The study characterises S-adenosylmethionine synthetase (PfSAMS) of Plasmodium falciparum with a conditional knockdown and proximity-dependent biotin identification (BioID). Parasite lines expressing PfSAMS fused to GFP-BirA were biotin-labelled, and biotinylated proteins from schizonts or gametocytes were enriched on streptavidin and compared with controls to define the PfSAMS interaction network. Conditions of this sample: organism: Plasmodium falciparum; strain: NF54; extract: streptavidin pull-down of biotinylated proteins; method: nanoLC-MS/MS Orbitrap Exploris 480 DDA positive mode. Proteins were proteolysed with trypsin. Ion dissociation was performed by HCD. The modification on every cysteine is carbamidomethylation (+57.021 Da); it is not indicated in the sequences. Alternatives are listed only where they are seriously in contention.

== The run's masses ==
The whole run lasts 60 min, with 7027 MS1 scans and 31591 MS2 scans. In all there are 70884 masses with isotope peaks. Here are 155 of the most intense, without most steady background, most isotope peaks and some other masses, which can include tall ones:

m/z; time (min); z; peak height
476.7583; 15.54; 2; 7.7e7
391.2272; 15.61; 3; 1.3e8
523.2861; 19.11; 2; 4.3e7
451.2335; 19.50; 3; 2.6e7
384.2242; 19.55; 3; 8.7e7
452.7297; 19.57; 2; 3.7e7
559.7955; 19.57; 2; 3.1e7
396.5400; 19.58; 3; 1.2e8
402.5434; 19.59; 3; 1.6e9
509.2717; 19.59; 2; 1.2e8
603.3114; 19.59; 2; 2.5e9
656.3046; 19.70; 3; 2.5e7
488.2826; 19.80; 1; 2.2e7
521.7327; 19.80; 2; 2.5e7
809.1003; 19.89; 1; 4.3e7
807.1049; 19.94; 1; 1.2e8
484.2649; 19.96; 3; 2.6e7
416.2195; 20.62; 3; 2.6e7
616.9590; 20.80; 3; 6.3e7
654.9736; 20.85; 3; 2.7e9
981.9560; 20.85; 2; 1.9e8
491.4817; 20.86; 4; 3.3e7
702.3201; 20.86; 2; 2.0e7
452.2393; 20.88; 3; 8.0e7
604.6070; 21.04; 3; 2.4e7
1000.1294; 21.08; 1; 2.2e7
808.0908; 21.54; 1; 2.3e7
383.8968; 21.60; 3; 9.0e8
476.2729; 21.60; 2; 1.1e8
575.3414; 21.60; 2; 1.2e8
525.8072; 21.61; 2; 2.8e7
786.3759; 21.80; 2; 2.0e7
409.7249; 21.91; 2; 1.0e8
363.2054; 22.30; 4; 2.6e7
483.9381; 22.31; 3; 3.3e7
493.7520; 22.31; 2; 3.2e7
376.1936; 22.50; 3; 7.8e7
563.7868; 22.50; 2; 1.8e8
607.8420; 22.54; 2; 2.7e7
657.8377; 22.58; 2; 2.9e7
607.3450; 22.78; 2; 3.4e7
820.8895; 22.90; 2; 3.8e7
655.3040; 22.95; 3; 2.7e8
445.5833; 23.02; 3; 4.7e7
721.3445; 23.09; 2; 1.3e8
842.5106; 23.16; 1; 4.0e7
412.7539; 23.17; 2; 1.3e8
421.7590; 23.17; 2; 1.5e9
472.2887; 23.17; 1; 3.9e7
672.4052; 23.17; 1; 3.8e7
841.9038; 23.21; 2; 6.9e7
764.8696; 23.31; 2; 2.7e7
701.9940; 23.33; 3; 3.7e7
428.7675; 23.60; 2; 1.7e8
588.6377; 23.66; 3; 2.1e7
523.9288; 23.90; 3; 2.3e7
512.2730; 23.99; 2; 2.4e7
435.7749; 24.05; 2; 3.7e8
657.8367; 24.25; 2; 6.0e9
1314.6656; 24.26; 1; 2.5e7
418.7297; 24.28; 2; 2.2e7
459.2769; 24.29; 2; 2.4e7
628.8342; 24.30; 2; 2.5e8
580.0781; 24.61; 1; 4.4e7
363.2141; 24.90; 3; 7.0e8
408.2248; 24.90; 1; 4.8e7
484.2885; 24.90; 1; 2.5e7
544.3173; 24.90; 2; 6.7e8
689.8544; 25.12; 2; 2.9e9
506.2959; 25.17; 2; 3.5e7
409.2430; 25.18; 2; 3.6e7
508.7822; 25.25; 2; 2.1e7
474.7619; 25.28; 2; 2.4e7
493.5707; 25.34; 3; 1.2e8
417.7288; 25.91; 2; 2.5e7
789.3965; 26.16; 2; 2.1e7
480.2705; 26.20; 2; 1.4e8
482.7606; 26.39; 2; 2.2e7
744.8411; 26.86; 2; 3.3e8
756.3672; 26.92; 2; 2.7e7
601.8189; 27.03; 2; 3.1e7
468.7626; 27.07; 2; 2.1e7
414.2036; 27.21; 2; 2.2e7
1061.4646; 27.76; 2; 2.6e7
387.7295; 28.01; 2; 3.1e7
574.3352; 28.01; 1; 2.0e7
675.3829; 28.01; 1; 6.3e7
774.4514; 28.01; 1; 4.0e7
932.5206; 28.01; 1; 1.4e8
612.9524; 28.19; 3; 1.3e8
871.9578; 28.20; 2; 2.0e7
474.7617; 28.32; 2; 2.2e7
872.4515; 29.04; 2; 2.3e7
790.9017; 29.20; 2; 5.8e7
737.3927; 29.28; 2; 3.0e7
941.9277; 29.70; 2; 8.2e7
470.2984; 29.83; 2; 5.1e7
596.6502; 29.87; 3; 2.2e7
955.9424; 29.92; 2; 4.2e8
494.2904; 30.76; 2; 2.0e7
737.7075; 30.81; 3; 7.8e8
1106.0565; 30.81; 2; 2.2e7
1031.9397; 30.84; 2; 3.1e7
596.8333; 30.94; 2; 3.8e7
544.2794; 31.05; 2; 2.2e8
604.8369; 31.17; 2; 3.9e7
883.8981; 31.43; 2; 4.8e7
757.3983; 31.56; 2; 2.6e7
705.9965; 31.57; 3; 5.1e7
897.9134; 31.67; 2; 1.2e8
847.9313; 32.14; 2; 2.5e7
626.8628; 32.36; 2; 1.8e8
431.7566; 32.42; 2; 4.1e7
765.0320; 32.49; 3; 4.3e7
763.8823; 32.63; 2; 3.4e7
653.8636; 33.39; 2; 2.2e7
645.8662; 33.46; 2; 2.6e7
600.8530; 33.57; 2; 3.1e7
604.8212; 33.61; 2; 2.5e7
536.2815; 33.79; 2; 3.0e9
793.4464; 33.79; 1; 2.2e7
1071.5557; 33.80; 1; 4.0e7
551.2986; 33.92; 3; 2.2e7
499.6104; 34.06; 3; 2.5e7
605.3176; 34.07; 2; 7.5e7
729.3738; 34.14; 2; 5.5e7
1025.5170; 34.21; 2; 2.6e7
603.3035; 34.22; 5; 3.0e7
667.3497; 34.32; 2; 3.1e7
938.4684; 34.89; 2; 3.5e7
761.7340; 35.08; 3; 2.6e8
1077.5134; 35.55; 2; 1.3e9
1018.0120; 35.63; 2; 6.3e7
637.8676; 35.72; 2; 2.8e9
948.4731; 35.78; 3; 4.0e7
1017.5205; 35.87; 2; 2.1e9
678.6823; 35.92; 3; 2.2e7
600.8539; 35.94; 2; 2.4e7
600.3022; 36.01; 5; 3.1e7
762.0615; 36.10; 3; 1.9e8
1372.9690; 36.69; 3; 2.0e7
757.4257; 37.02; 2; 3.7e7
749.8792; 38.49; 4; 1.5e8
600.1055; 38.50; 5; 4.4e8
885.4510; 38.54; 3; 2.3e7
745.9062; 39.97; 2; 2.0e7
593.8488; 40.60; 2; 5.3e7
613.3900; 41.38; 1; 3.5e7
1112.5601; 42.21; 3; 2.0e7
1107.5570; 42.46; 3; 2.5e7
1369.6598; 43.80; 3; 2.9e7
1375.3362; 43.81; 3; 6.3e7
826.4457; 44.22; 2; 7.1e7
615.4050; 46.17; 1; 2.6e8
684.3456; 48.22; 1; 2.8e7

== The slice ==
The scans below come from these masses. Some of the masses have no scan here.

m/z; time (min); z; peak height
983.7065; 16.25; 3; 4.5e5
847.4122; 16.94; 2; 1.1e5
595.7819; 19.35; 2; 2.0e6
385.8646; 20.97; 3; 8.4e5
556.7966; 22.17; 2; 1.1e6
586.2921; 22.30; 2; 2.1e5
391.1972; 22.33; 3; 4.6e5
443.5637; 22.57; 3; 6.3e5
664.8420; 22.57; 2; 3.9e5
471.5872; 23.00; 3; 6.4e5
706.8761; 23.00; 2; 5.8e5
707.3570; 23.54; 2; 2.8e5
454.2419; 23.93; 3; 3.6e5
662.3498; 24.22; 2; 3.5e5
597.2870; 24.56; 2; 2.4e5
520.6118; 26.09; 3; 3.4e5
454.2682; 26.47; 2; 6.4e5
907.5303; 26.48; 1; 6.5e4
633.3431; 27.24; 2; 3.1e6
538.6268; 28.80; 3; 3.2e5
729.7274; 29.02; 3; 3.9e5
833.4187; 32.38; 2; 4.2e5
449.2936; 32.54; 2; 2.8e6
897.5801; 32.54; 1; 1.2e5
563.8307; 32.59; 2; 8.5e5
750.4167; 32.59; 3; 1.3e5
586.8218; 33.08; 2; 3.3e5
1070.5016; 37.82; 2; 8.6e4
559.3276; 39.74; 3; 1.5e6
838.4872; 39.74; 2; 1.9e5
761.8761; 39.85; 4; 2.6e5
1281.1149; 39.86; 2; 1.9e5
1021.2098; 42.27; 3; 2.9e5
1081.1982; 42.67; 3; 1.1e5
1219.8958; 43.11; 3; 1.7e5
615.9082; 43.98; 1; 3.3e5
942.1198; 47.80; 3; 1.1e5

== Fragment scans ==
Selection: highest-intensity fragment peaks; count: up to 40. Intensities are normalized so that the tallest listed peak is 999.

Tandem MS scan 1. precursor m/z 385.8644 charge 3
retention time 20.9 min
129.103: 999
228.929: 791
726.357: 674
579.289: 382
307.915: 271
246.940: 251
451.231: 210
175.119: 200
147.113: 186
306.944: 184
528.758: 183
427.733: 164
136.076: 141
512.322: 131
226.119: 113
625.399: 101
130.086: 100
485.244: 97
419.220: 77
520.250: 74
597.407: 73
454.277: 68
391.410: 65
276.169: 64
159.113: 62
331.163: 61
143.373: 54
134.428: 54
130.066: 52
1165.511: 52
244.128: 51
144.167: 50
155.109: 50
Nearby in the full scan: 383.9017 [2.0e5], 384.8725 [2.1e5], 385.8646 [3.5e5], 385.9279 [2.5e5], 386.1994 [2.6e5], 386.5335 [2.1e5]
Ions assigned: y1 +R (175.119), y3 +FE (451.231), y3++ (226.119), y4 +Q (579.289), y5 +F (726.357), y6++ +K (427.733), y7++ +D (485.244), y8++ +S (528.758), y6-NH3++ (419.220), y8-NH3++ (520.250), a2 (159.113), int SDK (331.163)
Hits: {"VSDKFQFER": "almost certain"}

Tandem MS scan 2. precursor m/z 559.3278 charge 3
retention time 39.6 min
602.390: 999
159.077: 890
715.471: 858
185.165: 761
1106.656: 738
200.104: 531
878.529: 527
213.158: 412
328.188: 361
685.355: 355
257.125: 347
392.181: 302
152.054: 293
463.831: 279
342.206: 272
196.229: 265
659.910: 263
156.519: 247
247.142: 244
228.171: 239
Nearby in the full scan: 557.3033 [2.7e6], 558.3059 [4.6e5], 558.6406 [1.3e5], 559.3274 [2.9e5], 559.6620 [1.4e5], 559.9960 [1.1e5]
Ions assigned: y5 (602.390), y6 +I (715.471), y7 +Y (878.529), y9 +DL (1106.656), y11++ +LV (659.910), b2 +TG (159.077), b7 (685.355), int AQ (200.104), int VK (228.171), int GAQ (257.125), int LVD (328.188), int IDL (342.206), int DLY (392.181)
Hits: {"TGAQLVDLYIDLVKK": "almost certain"}

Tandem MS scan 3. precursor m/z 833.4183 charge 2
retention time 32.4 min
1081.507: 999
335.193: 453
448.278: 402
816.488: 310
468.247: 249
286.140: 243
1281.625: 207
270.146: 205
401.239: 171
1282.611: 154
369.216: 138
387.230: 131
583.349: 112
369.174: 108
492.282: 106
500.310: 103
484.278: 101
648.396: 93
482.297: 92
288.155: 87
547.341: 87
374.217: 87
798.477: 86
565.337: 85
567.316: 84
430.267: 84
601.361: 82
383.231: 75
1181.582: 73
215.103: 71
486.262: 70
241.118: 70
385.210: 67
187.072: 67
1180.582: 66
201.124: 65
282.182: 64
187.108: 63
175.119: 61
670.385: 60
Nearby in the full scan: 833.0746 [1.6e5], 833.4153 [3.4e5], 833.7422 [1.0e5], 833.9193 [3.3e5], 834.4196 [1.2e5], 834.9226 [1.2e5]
Ions assigned: y1 +R (175.119), y3 +AQ (374.217), y9 (1081.507), y10 +V (1180.582), y11 +T (1281.625), b2 +N(deam)A (187.072), b3 +V (286.140), b4 +V (385.210), b5 +T (486.262), b5-H2O (468.247), b6-H2O (567.316), int TVPA (369.216), y10 iso1 (1181.582)
Hits: {"N(deam)AVVTVPAYFNDAQR": "almost certain"}

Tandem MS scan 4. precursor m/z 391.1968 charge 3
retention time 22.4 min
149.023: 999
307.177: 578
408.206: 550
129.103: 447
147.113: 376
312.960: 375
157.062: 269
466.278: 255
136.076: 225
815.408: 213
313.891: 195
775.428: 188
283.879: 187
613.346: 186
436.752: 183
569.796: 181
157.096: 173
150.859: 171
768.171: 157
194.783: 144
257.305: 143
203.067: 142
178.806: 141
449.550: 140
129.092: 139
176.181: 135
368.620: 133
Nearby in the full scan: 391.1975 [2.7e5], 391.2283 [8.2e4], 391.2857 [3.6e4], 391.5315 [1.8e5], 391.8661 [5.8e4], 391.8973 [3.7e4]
Ions assigned: y1 +K (147.113), y3 +YR (466.278), y4 +F (613.346), y4++ (307.177), y6 +SD (815.408), y6++ (408.206), y1-H2O (129.103), immonium Y (136.076)
Hits: {"NELSDFYRK": "highly likely"}

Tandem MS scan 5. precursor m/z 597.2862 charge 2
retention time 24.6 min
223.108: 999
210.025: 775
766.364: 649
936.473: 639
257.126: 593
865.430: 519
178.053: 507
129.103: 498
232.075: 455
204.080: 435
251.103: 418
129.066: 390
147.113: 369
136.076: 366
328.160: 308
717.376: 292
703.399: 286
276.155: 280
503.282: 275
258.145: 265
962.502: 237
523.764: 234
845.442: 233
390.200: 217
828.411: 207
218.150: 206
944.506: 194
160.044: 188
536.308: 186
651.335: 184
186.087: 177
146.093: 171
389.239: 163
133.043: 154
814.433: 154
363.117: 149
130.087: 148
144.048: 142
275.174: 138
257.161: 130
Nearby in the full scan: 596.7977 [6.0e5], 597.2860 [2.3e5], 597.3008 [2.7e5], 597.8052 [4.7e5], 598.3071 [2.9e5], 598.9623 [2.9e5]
Ions assigned: y1 +K (147.113), y2 +A (218.150), y5 +GLD (503.282), y7 +SL (703.399), y9 +MQ (962.502), b2 +CA (232.075), b3 +M (363.117), y1-H2O (129.103), y1-NH3 (130.087), y8-NH3 (814.433), a1 (133.043), a2 (204.080), int SLG (258.145)
Hits: {"CAMQSLGLDAK": "almost certain"}

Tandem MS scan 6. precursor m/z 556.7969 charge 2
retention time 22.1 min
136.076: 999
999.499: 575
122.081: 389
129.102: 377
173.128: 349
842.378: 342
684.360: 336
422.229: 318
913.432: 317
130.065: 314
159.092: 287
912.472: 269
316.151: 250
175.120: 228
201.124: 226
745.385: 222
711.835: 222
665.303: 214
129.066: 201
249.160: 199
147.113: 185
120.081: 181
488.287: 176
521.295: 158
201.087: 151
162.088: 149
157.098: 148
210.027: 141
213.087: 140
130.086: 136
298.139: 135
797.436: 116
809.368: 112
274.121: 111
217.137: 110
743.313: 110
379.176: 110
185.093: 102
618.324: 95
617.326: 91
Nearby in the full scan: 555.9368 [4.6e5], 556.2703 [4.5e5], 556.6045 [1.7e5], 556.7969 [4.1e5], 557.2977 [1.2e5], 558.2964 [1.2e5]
Ions assigned: y1 +K (147.113), y4 +STS (422.229), y5 +V (521.295), y6 +Y (684.360), y7 +L (797.436), y8 +D (912.472), y9 +S (999.499), b2 +IS (201.124), b3 +D (316.151), y1-H2O (129.102), y1-NH3 (130.086), b3-H2O (298.139), a2 (173.128), immonium Y (136.076)
Hits: {"ISDLYVSTSK": "almost certain"}

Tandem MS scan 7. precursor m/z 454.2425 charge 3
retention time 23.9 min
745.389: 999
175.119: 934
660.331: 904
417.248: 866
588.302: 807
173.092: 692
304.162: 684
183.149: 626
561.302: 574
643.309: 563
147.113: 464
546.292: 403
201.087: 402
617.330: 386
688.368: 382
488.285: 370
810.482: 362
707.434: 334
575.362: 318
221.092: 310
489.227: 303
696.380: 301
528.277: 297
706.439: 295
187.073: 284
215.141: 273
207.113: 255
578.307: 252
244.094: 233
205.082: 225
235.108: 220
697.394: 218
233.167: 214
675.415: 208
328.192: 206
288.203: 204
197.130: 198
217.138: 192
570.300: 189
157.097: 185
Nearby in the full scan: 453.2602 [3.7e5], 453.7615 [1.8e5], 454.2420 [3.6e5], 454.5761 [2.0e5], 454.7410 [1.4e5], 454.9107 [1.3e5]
Ions assigned: y1 +R (175.119), y2 +E (304.162), y3 +I (417.248), y4 +E (546.292), y5 +N (660.331), b5 (489.227), b6 +V (588.302), y4-H2O (528.277), y5-NH3 (643.309)
Hits: {"GSTKDVLNEIER": "almost certain"}

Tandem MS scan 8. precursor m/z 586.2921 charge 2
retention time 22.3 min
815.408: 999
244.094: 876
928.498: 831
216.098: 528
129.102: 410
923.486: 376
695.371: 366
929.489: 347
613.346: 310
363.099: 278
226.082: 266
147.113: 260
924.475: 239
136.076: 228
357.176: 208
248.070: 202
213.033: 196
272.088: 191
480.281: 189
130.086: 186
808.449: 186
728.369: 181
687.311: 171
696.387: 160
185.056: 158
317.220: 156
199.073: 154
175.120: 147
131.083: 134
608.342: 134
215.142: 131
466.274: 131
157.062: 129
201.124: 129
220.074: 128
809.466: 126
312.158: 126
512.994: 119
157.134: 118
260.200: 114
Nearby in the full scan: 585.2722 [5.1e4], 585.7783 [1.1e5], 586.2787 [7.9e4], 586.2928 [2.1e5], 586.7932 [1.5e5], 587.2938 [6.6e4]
Same neutral mass as scan 4, at another charge and at about the same time. Shared peaks include scan 4's y1, y3, y4 and y6.
Ions assigned: y1 +K (147.113), y3 +YR (466.274), y4 +F (613.346), y5 +D (728.369), y6 +S (815.408), y7 +L (928.498), b2 +NE (244.094), b3 +L (357.176), y1-H2O (129.102), y1-NH3 (130.086), b2-H2O (226.082), a2 (216.098), int LS (201.124), immonium Y (136.076)
Hits: {"NELSDFYRK": "almost certain"}
Probably co-isolated: SCDISQYGIK, charge 2, m/z 585.78; its peaks: b2 (248.070), y3 (317.220), b3 (363.099), y4 (480.281), y5 (608.342), y6 (695.371), y8 (923.486)

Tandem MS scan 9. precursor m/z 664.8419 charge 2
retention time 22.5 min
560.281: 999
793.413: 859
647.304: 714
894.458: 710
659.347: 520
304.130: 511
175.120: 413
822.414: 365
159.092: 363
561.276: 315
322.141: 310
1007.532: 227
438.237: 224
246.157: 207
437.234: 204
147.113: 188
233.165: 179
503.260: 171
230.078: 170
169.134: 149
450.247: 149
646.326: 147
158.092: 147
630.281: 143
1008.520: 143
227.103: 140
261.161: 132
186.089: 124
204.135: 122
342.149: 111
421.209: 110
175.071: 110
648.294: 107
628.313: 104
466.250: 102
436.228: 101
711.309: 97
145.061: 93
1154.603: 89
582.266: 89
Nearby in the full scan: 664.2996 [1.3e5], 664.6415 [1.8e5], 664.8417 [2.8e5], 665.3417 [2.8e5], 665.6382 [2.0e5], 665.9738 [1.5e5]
Ions assigned: y1 +K (147.113), y6 (793.413), y7 +T (894.458), y8 +L (1007.532), y9 +F (1154.603), b2 +SS (175.071), b3 +F (322.141), b3-H2O (304.130), int EYK (421.209), int PEEYK (647.304)
Hits: {"SSFLTPEEYKK": "almost certain"}

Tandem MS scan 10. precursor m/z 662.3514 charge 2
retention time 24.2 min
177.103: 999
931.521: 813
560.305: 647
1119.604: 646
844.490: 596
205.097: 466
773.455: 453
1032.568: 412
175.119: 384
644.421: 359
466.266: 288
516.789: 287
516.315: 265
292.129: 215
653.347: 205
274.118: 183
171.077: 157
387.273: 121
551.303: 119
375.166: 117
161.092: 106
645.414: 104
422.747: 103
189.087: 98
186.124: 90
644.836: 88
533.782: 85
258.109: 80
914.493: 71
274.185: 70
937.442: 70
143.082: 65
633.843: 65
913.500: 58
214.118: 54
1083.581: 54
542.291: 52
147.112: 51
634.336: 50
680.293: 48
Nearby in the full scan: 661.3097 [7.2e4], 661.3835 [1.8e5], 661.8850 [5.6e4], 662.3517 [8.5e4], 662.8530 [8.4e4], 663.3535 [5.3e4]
Ions assigned: y1 +R (175.119), y2 +V (274.185), y3 +I (387.273), y4 +E (516.315), y6 +EK (773.455), y7 +A (844.490), y7++ (422.747), y8 +S (931.521), y8++ (466.266), y9 +T (1032.568), y9++ (516.789), y10 +S (1119.604), y10++ (560.305), y11++ +F (633.843), b2 +GF (205.097), b3 +S (292.129), b7 (680.293), y8-NH3 (914.493), y10-H2O++ (551.303), b3-H2O (274.118), b4-H2O (375.166), a2 (177.103), prec-H2O++ (653.347), int ST-CO (161.092), int ST-H2O (171.077), int ST (189.087)
Hits: {"GFSTSAEKEIVR": "almost certain"}

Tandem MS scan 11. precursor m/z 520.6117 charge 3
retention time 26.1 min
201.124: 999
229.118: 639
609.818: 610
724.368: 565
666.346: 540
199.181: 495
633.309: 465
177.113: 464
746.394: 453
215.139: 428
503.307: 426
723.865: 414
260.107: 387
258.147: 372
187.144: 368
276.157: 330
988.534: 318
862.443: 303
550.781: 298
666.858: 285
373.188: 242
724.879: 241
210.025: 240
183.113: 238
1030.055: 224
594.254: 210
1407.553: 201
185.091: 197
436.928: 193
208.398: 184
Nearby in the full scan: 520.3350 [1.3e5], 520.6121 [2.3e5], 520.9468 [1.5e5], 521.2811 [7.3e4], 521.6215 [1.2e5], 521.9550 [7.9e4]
Ions assigned: y2 +EK (276.157), y5 +DIE (633.309), y6 +I (746.394), y8 +NK (988.534), y10++ +TE (609.818), y11++ +L (666.346), y12++ +D (723.865), b2 +LD (229.118), y2-H2O (258.147), y9-NH3++ (550.781), a2 (201.124), int LT-CO (187.144), int LT (215.139), y12++ iso1 (724.368)
Hits: {"LDLTENKIDIEEK": "almost certain"}

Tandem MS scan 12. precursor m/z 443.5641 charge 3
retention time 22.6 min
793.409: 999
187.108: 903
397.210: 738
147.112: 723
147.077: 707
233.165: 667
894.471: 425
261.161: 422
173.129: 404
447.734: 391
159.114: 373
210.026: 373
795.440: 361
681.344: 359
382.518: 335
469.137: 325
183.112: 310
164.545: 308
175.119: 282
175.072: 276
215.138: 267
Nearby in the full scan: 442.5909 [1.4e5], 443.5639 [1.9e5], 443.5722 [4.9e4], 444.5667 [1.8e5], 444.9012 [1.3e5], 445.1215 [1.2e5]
The same neutral mass as scan 9, in a different charge state and at about the same time. The peaks in common include scan 9's b2, y1, y6 and y7.
Ions assigned: y1 +K (147.112), y6 (793.409), y6++ (397.210), y7 +T (894.471), y7++ (447.734), b2 +SS (175.072), a2 (147.077), int FL-CO (233.165), int FL (261.161)
Hits: {"SSFLTPEEYKK": "highly likely"}

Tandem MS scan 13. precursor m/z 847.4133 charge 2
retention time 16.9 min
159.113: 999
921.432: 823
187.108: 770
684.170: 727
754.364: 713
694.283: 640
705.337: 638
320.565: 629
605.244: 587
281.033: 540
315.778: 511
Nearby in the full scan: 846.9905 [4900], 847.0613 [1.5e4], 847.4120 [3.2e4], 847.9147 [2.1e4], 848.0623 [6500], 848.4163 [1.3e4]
Ions assigned: y6 (694.283), y13++ (754.364), b2 +SV (187.108), a2 (159.113)
Hits: {"SVVTEEQKVESDSEK": "about even"}

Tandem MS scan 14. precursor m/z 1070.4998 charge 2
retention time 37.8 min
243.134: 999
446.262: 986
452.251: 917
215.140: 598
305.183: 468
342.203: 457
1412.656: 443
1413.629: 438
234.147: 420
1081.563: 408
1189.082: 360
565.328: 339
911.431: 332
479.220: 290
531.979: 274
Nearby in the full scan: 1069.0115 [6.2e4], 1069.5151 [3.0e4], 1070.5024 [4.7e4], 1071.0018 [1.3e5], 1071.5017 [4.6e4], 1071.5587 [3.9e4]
Ions assigned: y2 +SK (234.147), y3 +A (305.183), y4 +F (452.251), y5 +I (565.328), y7 +CW (911.431), y9 +GL (1081.563), y12 +GNC (1412.656), b2 +IE (243.134), b3 +V (342.203), a2 (215.140)
Hits: {"IEVEEQGNCGLCWIFASK": "almost certain"}

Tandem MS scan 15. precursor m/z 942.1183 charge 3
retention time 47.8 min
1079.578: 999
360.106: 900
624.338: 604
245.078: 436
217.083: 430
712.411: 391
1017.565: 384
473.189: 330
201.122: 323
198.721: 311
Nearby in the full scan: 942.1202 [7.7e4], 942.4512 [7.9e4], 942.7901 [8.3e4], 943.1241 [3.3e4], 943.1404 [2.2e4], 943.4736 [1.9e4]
Ions assigned: y5 (624.338), y9 (1079.578), b2 +DE (245.078), b3 +D (360.106), b4 +L (473.189), a2 (217.083), int SI (201.122)
Hits: {"DEDLDSNEQKLEESIDNILSNIYK": "about even"}

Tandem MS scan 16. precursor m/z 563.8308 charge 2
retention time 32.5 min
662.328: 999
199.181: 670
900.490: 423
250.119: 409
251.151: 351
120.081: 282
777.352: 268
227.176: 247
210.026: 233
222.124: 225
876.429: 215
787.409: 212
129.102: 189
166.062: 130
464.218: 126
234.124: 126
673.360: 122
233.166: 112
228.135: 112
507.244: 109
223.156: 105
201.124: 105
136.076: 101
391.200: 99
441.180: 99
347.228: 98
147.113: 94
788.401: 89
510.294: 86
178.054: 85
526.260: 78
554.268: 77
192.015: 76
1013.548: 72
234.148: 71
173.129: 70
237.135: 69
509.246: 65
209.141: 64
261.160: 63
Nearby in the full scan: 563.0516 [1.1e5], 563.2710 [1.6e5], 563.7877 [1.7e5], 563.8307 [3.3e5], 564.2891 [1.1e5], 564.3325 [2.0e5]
Ions assigned: y1 +K (147.113), y2 +S (234.148), y3 +L (347.228), y4 +Y (510.294), y5 +Y (673.360), y6 +N (787.409), y7 +L (900.490), y8 +L (1013.548), b2 +IL (227.176), y1-H2O (129.102), a2 (199.181), int LNY (391.200), int NYY (441.180), immonium Y (136.076)
Hits: {"ILLNYYLSK": "almost certain"}

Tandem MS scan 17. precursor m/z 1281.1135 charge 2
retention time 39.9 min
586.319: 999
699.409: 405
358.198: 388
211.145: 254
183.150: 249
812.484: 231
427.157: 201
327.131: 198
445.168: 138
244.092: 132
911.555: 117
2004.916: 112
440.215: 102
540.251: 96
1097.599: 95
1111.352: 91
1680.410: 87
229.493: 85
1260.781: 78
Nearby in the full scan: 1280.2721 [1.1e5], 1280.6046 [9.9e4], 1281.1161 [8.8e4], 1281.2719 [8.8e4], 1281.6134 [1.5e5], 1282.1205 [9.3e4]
Ions assigned: y5 (586.319), y6 +L (699.409), y7 +L (812.484), y8 +V (911.555), b2 +NE (244.092), b4 +NS (445.168), b4-H2O (427.157), int LP-CO (183.150), int LP (211.145), int PDN (327.131), int LPDN (440.215)
Hits: {"NENSIGNAEEENYWVLLPDNLK": "highly likely"}

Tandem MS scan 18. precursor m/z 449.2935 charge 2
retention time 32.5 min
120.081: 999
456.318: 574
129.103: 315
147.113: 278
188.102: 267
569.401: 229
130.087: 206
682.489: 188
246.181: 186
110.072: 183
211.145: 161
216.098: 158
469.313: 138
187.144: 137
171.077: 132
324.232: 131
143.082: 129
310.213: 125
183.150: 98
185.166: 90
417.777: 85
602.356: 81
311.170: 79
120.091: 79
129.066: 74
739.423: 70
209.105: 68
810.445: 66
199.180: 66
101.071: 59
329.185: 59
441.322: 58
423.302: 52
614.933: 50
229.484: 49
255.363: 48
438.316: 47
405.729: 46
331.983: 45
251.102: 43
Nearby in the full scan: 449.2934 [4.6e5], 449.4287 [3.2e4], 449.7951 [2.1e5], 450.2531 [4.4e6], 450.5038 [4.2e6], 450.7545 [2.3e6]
Ions assigned: y1 +K (147.113), y2 +V (246.181), y4 +PL (456.318), y5 +L (569.401), y6 +L (682.489), b2 +NT (216.098), b3 +L (329.185), y1-H2O (129.103), y1-NH3 (130.087), b3-H2O (311.170), a2 (188.102), int PLV (310.213)
Hits: {"NTLLPLVK": "almost certain"}

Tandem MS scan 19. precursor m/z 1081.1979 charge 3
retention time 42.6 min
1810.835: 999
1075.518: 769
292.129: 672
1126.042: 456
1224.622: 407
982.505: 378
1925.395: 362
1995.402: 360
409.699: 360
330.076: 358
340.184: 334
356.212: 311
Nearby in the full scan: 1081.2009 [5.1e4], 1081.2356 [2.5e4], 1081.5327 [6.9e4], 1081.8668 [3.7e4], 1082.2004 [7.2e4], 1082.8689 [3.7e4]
Ions assigned: y15 (1810.835), y18++ +PLE (1075.518), y19++ +T (1126.042), b3 +SGF (292.129), int PLE (340.184)
Hits: {"SGFIMLNDITPLEPSECIEINFEETSKK": "about even"}

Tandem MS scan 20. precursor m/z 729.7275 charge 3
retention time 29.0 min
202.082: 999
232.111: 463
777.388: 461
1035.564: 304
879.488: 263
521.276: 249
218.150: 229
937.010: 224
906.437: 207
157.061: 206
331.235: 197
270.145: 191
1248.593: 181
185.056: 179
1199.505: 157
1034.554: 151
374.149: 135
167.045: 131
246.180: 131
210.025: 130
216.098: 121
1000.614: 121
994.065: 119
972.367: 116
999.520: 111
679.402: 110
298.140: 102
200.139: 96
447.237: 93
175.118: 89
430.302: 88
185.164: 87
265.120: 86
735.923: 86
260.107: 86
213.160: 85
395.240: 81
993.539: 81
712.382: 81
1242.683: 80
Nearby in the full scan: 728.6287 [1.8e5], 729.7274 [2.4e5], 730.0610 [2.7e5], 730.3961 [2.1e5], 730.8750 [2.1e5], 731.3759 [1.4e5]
Ions assigned: y2 +AK (218.150), y3 +L (331.235), y4 +V (430.302), y9 (1000.614), y16++ (879.488), y17++ +D (937.010), y18++ +L (993.539), b2 +SN (202.082), y2-H2O (200.139), b2-NH3 (185.056), b3-NH3 (298.140)
Hits: {"SNLDSSNLNEINKNTLVLAK": "highly likely"}

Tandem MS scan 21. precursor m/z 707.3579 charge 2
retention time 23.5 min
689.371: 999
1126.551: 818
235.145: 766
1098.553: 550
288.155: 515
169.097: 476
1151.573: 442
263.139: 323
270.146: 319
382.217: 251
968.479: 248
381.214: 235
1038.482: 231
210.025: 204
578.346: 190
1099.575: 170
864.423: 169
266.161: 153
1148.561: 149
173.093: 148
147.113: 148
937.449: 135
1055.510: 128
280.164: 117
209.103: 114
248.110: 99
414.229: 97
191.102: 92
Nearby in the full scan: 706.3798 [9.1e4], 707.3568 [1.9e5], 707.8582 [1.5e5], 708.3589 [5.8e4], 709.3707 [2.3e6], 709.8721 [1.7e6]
Ions assigned: y2 +AT (191.102), y3 +P (288.155), y10 (1038.482), y11 +L (1151.573), b2 +YV (263.139), b8 (968.479), b9 +S (1055.510), b10 +A (1126.551), y2-H2O (173.093), y3-H2O (270.146), a2 (235.145), a10 (1098.553), int AP (169.097)
Hits: {"YVLTGRYDSAPAT": "almost certain"}

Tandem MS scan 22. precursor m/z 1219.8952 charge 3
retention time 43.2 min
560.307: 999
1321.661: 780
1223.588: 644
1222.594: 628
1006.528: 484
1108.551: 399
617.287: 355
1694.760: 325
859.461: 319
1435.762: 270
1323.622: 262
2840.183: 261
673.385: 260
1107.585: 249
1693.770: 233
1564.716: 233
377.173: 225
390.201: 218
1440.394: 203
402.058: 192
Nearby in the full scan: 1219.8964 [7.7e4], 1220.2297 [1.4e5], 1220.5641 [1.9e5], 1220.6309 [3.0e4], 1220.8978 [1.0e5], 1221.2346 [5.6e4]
Ions assigned: y3 +NEK (390.201), y5 +GL (560.307), y6 +L (673.385), y8 +DA (859.461), y9 +F (1006.528), y10 +T (1107.585), y11 +D (1222.594), y12 +V (1321.661), b5 (617.287), b13 (1564.716), y11 iso1 (1223.588)
Hits: {"(ac)-STKEETFNNENDIEGNTEEIVDTFDALGLNEK": "highly likely"}

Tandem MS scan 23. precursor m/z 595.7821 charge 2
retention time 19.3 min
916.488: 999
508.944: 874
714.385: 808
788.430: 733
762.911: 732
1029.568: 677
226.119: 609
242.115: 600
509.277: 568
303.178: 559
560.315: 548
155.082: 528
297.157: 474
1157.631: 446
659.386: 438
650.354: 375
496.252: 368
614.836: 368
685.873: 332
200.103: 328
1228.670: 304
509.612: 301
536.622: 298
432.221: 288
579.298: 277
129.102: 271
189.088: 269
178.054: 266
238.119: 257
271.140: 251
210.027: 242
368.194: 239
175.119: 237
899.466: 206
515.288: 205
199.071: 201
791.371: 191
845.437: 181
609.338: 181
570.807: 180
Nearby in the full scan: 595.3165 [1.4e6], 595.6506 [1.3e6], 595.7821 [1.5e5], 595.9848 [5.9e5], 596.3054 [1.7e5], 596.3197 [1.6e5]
Ions assigned: y7 (788.430), y8 +G (845.437), y1-H2O (129.102), b2-H2O (199.071), a2 (189.088)
Hits: {"DTEGNLDEVAK": "about even"}
Probably co-isolated: ASTPGAAAQIQEVKEQR, charge 3, m/z 595.32; its peaks: y1 (175.119), y2 (303.178), y3 (432.221), y4 (560.315), y5 (659.386), y7 (916.488), y8 (1029.568), y9 (1157.631), y10 (1228.670)

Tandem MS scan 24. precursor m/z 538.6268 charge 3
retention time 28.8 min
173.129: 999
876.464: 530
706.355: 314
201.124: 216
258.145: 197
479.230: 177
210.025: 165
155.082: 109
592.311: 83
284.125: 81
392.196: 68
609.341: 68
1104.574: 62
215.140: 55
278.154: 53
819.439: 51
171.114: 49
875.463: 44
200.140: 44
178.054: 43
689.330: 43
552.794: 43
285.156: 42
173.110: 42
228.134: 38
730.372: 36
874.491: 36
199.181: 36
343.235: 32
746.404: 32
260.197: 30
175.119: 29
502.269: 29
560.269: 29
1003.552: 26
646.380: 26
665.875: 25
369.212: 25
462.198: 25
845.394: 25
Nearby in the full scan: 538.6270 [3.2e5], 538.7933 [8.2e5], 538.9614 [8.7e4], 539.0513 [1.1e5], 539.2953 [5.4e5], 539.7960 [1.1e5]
Ions assigned: y2 +IK (260.197), y5 +KEE (646.380), y7 +EV (874.491), y8++ +E (502.269), y9 +T (1104.574), y9++ (552.794), y10++ +I (609.341), y11++ +I (665.875), b2 +GP (155.082), b3 +E (284.125)
Hits: {"GPEIITEEVKEEIK": "highly likely"}

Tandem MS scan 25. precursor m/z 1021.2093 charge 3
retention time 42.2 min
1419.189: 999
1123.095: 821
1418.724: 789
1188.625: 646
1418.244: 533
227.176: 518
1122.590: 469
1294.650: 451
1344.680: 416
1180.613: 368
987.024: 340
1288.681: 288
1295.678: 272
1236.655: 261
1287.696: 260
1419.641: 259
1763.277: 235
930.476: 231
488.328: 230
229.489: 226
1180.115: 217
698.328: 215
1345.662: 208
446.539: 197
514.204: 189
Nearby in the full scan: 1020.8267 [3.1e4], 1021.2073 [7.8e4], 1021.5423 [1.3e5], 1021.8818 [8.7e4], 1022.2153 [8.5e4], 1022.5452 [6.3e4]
Ions assigned: y4 (488.328), y10 (1188.625), y11 +V (1287.696), y16++ (930.476), y17++ +L (987.024), y20++ +GTL (1122.590), y21++ +D (1180.115), y22++ +L (1236.655), y24++ +TD (1344.680), y25++ +F (1418.244), b2 +II (227.176), y20++ iso1 (1123.095), y21++ iso1 (1180.613)
Hits: {"IIFTDLDGTLLNSENKVSEQNLESLIR": "highly likely"}

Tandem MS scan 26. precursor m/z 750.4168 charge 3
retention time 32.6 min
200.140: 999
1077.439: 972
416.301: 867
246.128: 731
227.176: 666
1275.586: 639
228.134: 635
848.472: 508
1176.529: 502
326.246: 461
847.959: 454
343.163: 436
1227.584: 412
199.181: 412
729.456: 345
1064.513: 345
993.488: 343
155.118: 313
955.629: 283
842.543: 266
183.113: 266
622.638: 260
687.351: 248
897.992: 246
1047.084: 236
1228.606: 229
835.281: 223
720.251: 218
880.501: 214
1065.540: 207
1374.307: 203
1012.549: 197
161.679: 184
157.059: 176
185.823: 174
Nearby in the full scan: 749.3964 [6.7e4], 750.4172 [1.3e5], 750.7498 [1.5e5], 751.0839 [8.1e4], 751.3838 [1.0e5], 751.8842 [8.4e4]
Ions assigned: y3 +LRK (416.301), y6 +VVD (729.456), y7 +I (842.543), y8 +L (955.629), y15++ (847.959), b2 +NL (228.134), b3 +D (343.163), a2 (200.140), int LIV (326.246)
Hits: {"NLDLVTNGTDNHLIVVDLRK": "highly likely"}

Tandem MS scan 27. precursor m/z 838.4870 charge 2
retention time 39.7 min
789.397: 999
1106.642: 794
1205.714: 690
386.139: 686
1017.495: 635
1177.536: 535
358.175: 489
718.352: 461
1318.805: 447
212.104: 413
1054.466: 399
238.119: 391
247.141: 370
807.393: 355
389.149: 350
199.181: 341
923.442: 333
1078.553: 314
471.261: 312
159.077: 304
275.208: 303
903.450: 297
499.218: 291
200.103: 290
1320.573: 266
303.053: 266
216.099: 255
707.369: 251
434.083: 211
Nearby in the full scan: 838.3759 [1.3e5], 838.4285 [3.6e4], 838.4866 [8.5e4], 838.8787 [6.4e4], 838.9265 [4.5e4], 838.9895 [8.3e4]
Ions assigned: y2 +KK (275.208), y9 (1106.642), y10 +V (1205.714), y11 +L (1318.805), b2 +TG (159.077), b4 +AQ (358.175), b5 +L (471.261), b3-H2O (212.104)
Hits: {"TGAQLVDLYIDLVKK": "highly likely"}

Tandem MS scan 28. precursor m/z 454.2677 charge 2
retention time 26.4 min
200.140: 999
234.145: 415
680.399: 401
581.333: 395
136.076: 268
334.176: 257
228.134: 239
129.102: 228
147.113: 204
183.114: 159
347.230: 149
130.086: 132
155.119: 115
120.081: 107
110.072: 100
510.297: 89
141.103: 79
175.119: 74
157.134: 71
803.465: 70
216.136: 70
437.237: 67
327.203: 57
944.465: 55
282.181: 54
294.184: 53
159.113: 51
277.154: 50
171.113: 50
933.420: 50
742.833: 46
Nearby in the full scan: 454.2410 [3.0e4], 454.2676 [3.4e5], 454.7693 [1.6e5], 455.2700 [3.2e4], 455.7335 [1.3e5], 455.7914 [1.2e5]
Ions assigned: y1 +K (147.113), y2 +S (234.145), y3 +I (347.230), y4 +Y (510.297), y5 +A (581.333), y6 +V (680.399), b2 +NL (228.134), b3 +V (327.203), y1-H2O (129.102), y1-NH3 (130.086), y2-H2O (216.136), a2 (200.140), int VA (171.113), int YI (277.154), int VAY (334.176), immonium Y (136.076)
Hits: {"NLVAYISK": "almost certain"}

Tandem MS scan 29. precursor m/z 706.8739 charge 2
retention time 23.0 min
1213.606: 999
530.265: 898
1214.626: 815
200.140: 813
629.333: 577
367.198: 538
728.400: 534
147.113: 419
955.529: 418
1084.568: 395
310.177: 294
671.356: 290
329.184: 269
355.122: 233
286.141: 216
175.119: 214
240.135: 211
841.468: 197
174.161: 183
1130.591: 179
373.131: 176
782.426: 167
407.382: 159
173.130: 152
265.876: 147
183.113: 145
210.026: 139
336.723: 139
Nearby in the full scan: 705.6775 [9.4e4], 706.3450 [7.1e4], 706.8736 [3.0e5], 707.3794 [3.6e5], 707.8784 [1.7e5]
Ions assigned: y1 +K (147.113), y2 +Y (310.177), y3 +G (367.198), y4 +Y (530.265), y5 +V (629.333), y6 +V (728.400), y8 +NL (955.529), y9 +E (1084.568), y10 +E (1213.606), y11++ +K (671.356), b2 +AK (200.140), b3 +E (329.184), b2-NH3 (183.113)
Hits: {"AKEENLVVYGYK": "almost certain"}

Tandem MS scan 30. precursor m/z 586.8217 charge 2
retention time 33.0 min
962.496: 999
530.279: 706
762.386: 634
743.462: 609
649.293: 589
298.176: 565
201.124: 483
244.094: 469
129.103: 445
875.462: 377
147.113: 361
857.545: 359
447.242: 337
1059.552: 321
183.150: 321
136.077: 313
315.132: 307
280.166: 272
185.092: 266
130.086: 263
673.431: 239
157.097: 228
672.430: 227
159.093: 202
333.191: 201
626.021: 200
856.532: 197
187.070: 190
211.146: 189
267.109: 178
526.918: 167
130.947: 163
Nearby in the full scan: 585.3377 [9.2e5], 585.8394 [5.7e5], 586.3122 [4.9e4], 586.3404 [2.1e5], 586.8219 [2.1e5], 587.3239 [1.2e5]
Ions assigned: y1 +K (147.113), y2 +W (333.191), y3 +N (447.242), y5 +SD (649.293), y6 +I (762.386), y7 +L (875.462), y8 +S (962.496), y9 +P (1059.552), y9++ (530.279), b2 +LP (211.146), b3 +S (298.176), y1-H2O (129.103), y1-NH3 (130.086), b3-H2O (280.166), a2 (183.150), int PS-CO (157.097), int PS (185.092), int SL (201.124), immonium W (159.093)
Hits: {"LPSLISDNWK": "almost certain"}

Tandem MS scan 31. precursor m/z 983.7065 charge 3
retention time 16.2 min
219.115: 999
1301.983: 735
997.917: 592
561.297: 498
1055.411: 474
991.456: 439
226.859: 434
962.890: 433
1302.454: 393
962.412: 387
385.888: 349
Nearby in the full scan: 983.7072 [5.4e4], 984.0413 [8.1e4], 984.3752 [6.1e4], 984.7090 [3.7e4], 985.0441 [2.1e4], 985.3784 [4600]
Ions assigned: y5 (561.297), y18++ (997.917), y19++ +D (1055.411), b2 +AF (219.115)
Hits: {"AFEDDDM(ox)DADNTEDDKDEADDASQQK": "about even"}

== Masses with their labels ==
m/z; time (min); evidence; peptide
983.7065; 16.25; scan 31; AFEDDDM(ox)DADNTEDDKDEADDASQQK (uncertain)
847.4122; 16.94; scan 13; SVVTEEQKVESDSEK (uncertain)
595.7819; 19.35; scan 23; DTEGNLDEVAK (uncertain)
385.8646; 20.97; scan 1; VSDKFQFER
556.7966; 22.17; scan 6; ISDLYVSTSK
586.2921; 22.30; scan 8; NELSDFYRK
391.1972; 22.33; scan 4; NELSDFYRK
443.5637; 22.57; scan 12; SSFLTPEEYKK
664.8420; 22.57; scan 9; SSFLTPEEYKK
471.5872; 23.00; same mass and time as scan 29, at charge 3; AKEENLVVYGYK
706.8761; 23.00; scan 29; AKEENLVVYGYK
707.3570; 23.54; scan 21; YVLTGRYDSAPAT
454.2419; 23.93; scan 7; GSTKDVLNEIER
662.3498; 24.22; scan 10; GFSTSAEKEIVR
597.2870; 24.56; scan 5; CAMQSLGLDAK
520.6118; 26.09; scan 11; LDLTENKIDIEEK
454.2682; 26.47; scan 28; NLVAYISK
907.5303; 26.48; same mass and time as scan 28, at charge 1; NLVAYISK
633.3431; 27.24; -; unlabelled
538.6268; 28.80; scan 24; GPEIITEEVKEEIK
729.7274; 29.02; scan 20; SNLDSSNLNEINKNTLVLAK
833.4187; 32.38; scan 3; N(deam)AVVTVPAYFNDAQR
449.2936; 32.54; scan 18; NTLLPLVK
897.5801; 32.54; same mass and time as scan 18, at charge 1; NTLLPLVK
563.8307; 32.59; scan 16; ILLNYYLSK
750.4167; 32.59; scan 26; NLDLVTNGTDNHLIVVDLRK
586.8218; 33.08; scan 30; LPSLISDNWK
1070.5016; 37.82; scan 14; IEVEEQGNCGLCWIFASK
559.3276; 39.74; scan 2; TGAQLVDLYIDLVKK
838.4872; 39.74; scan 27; TGAQLVDLYIDLVKK
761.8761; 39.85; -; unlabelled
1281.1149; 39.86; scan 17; NENSIGNAEEENYWVLLPDNLK
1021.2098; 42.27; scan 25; IIFTDLDGTLLNSENKVSEQNLESLIR
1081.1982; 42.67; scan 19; SGFIMLNDITPLEPSECIEINFEETSKK (uncertain)
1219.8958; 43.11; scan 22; (ac)-STKEETFNNENDIEGNTEEIVDTFDALGLNEK
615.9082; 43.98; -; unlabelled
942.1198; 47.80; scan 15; DEDLDSNEQKLEESIDNILSNIYK (uncertain)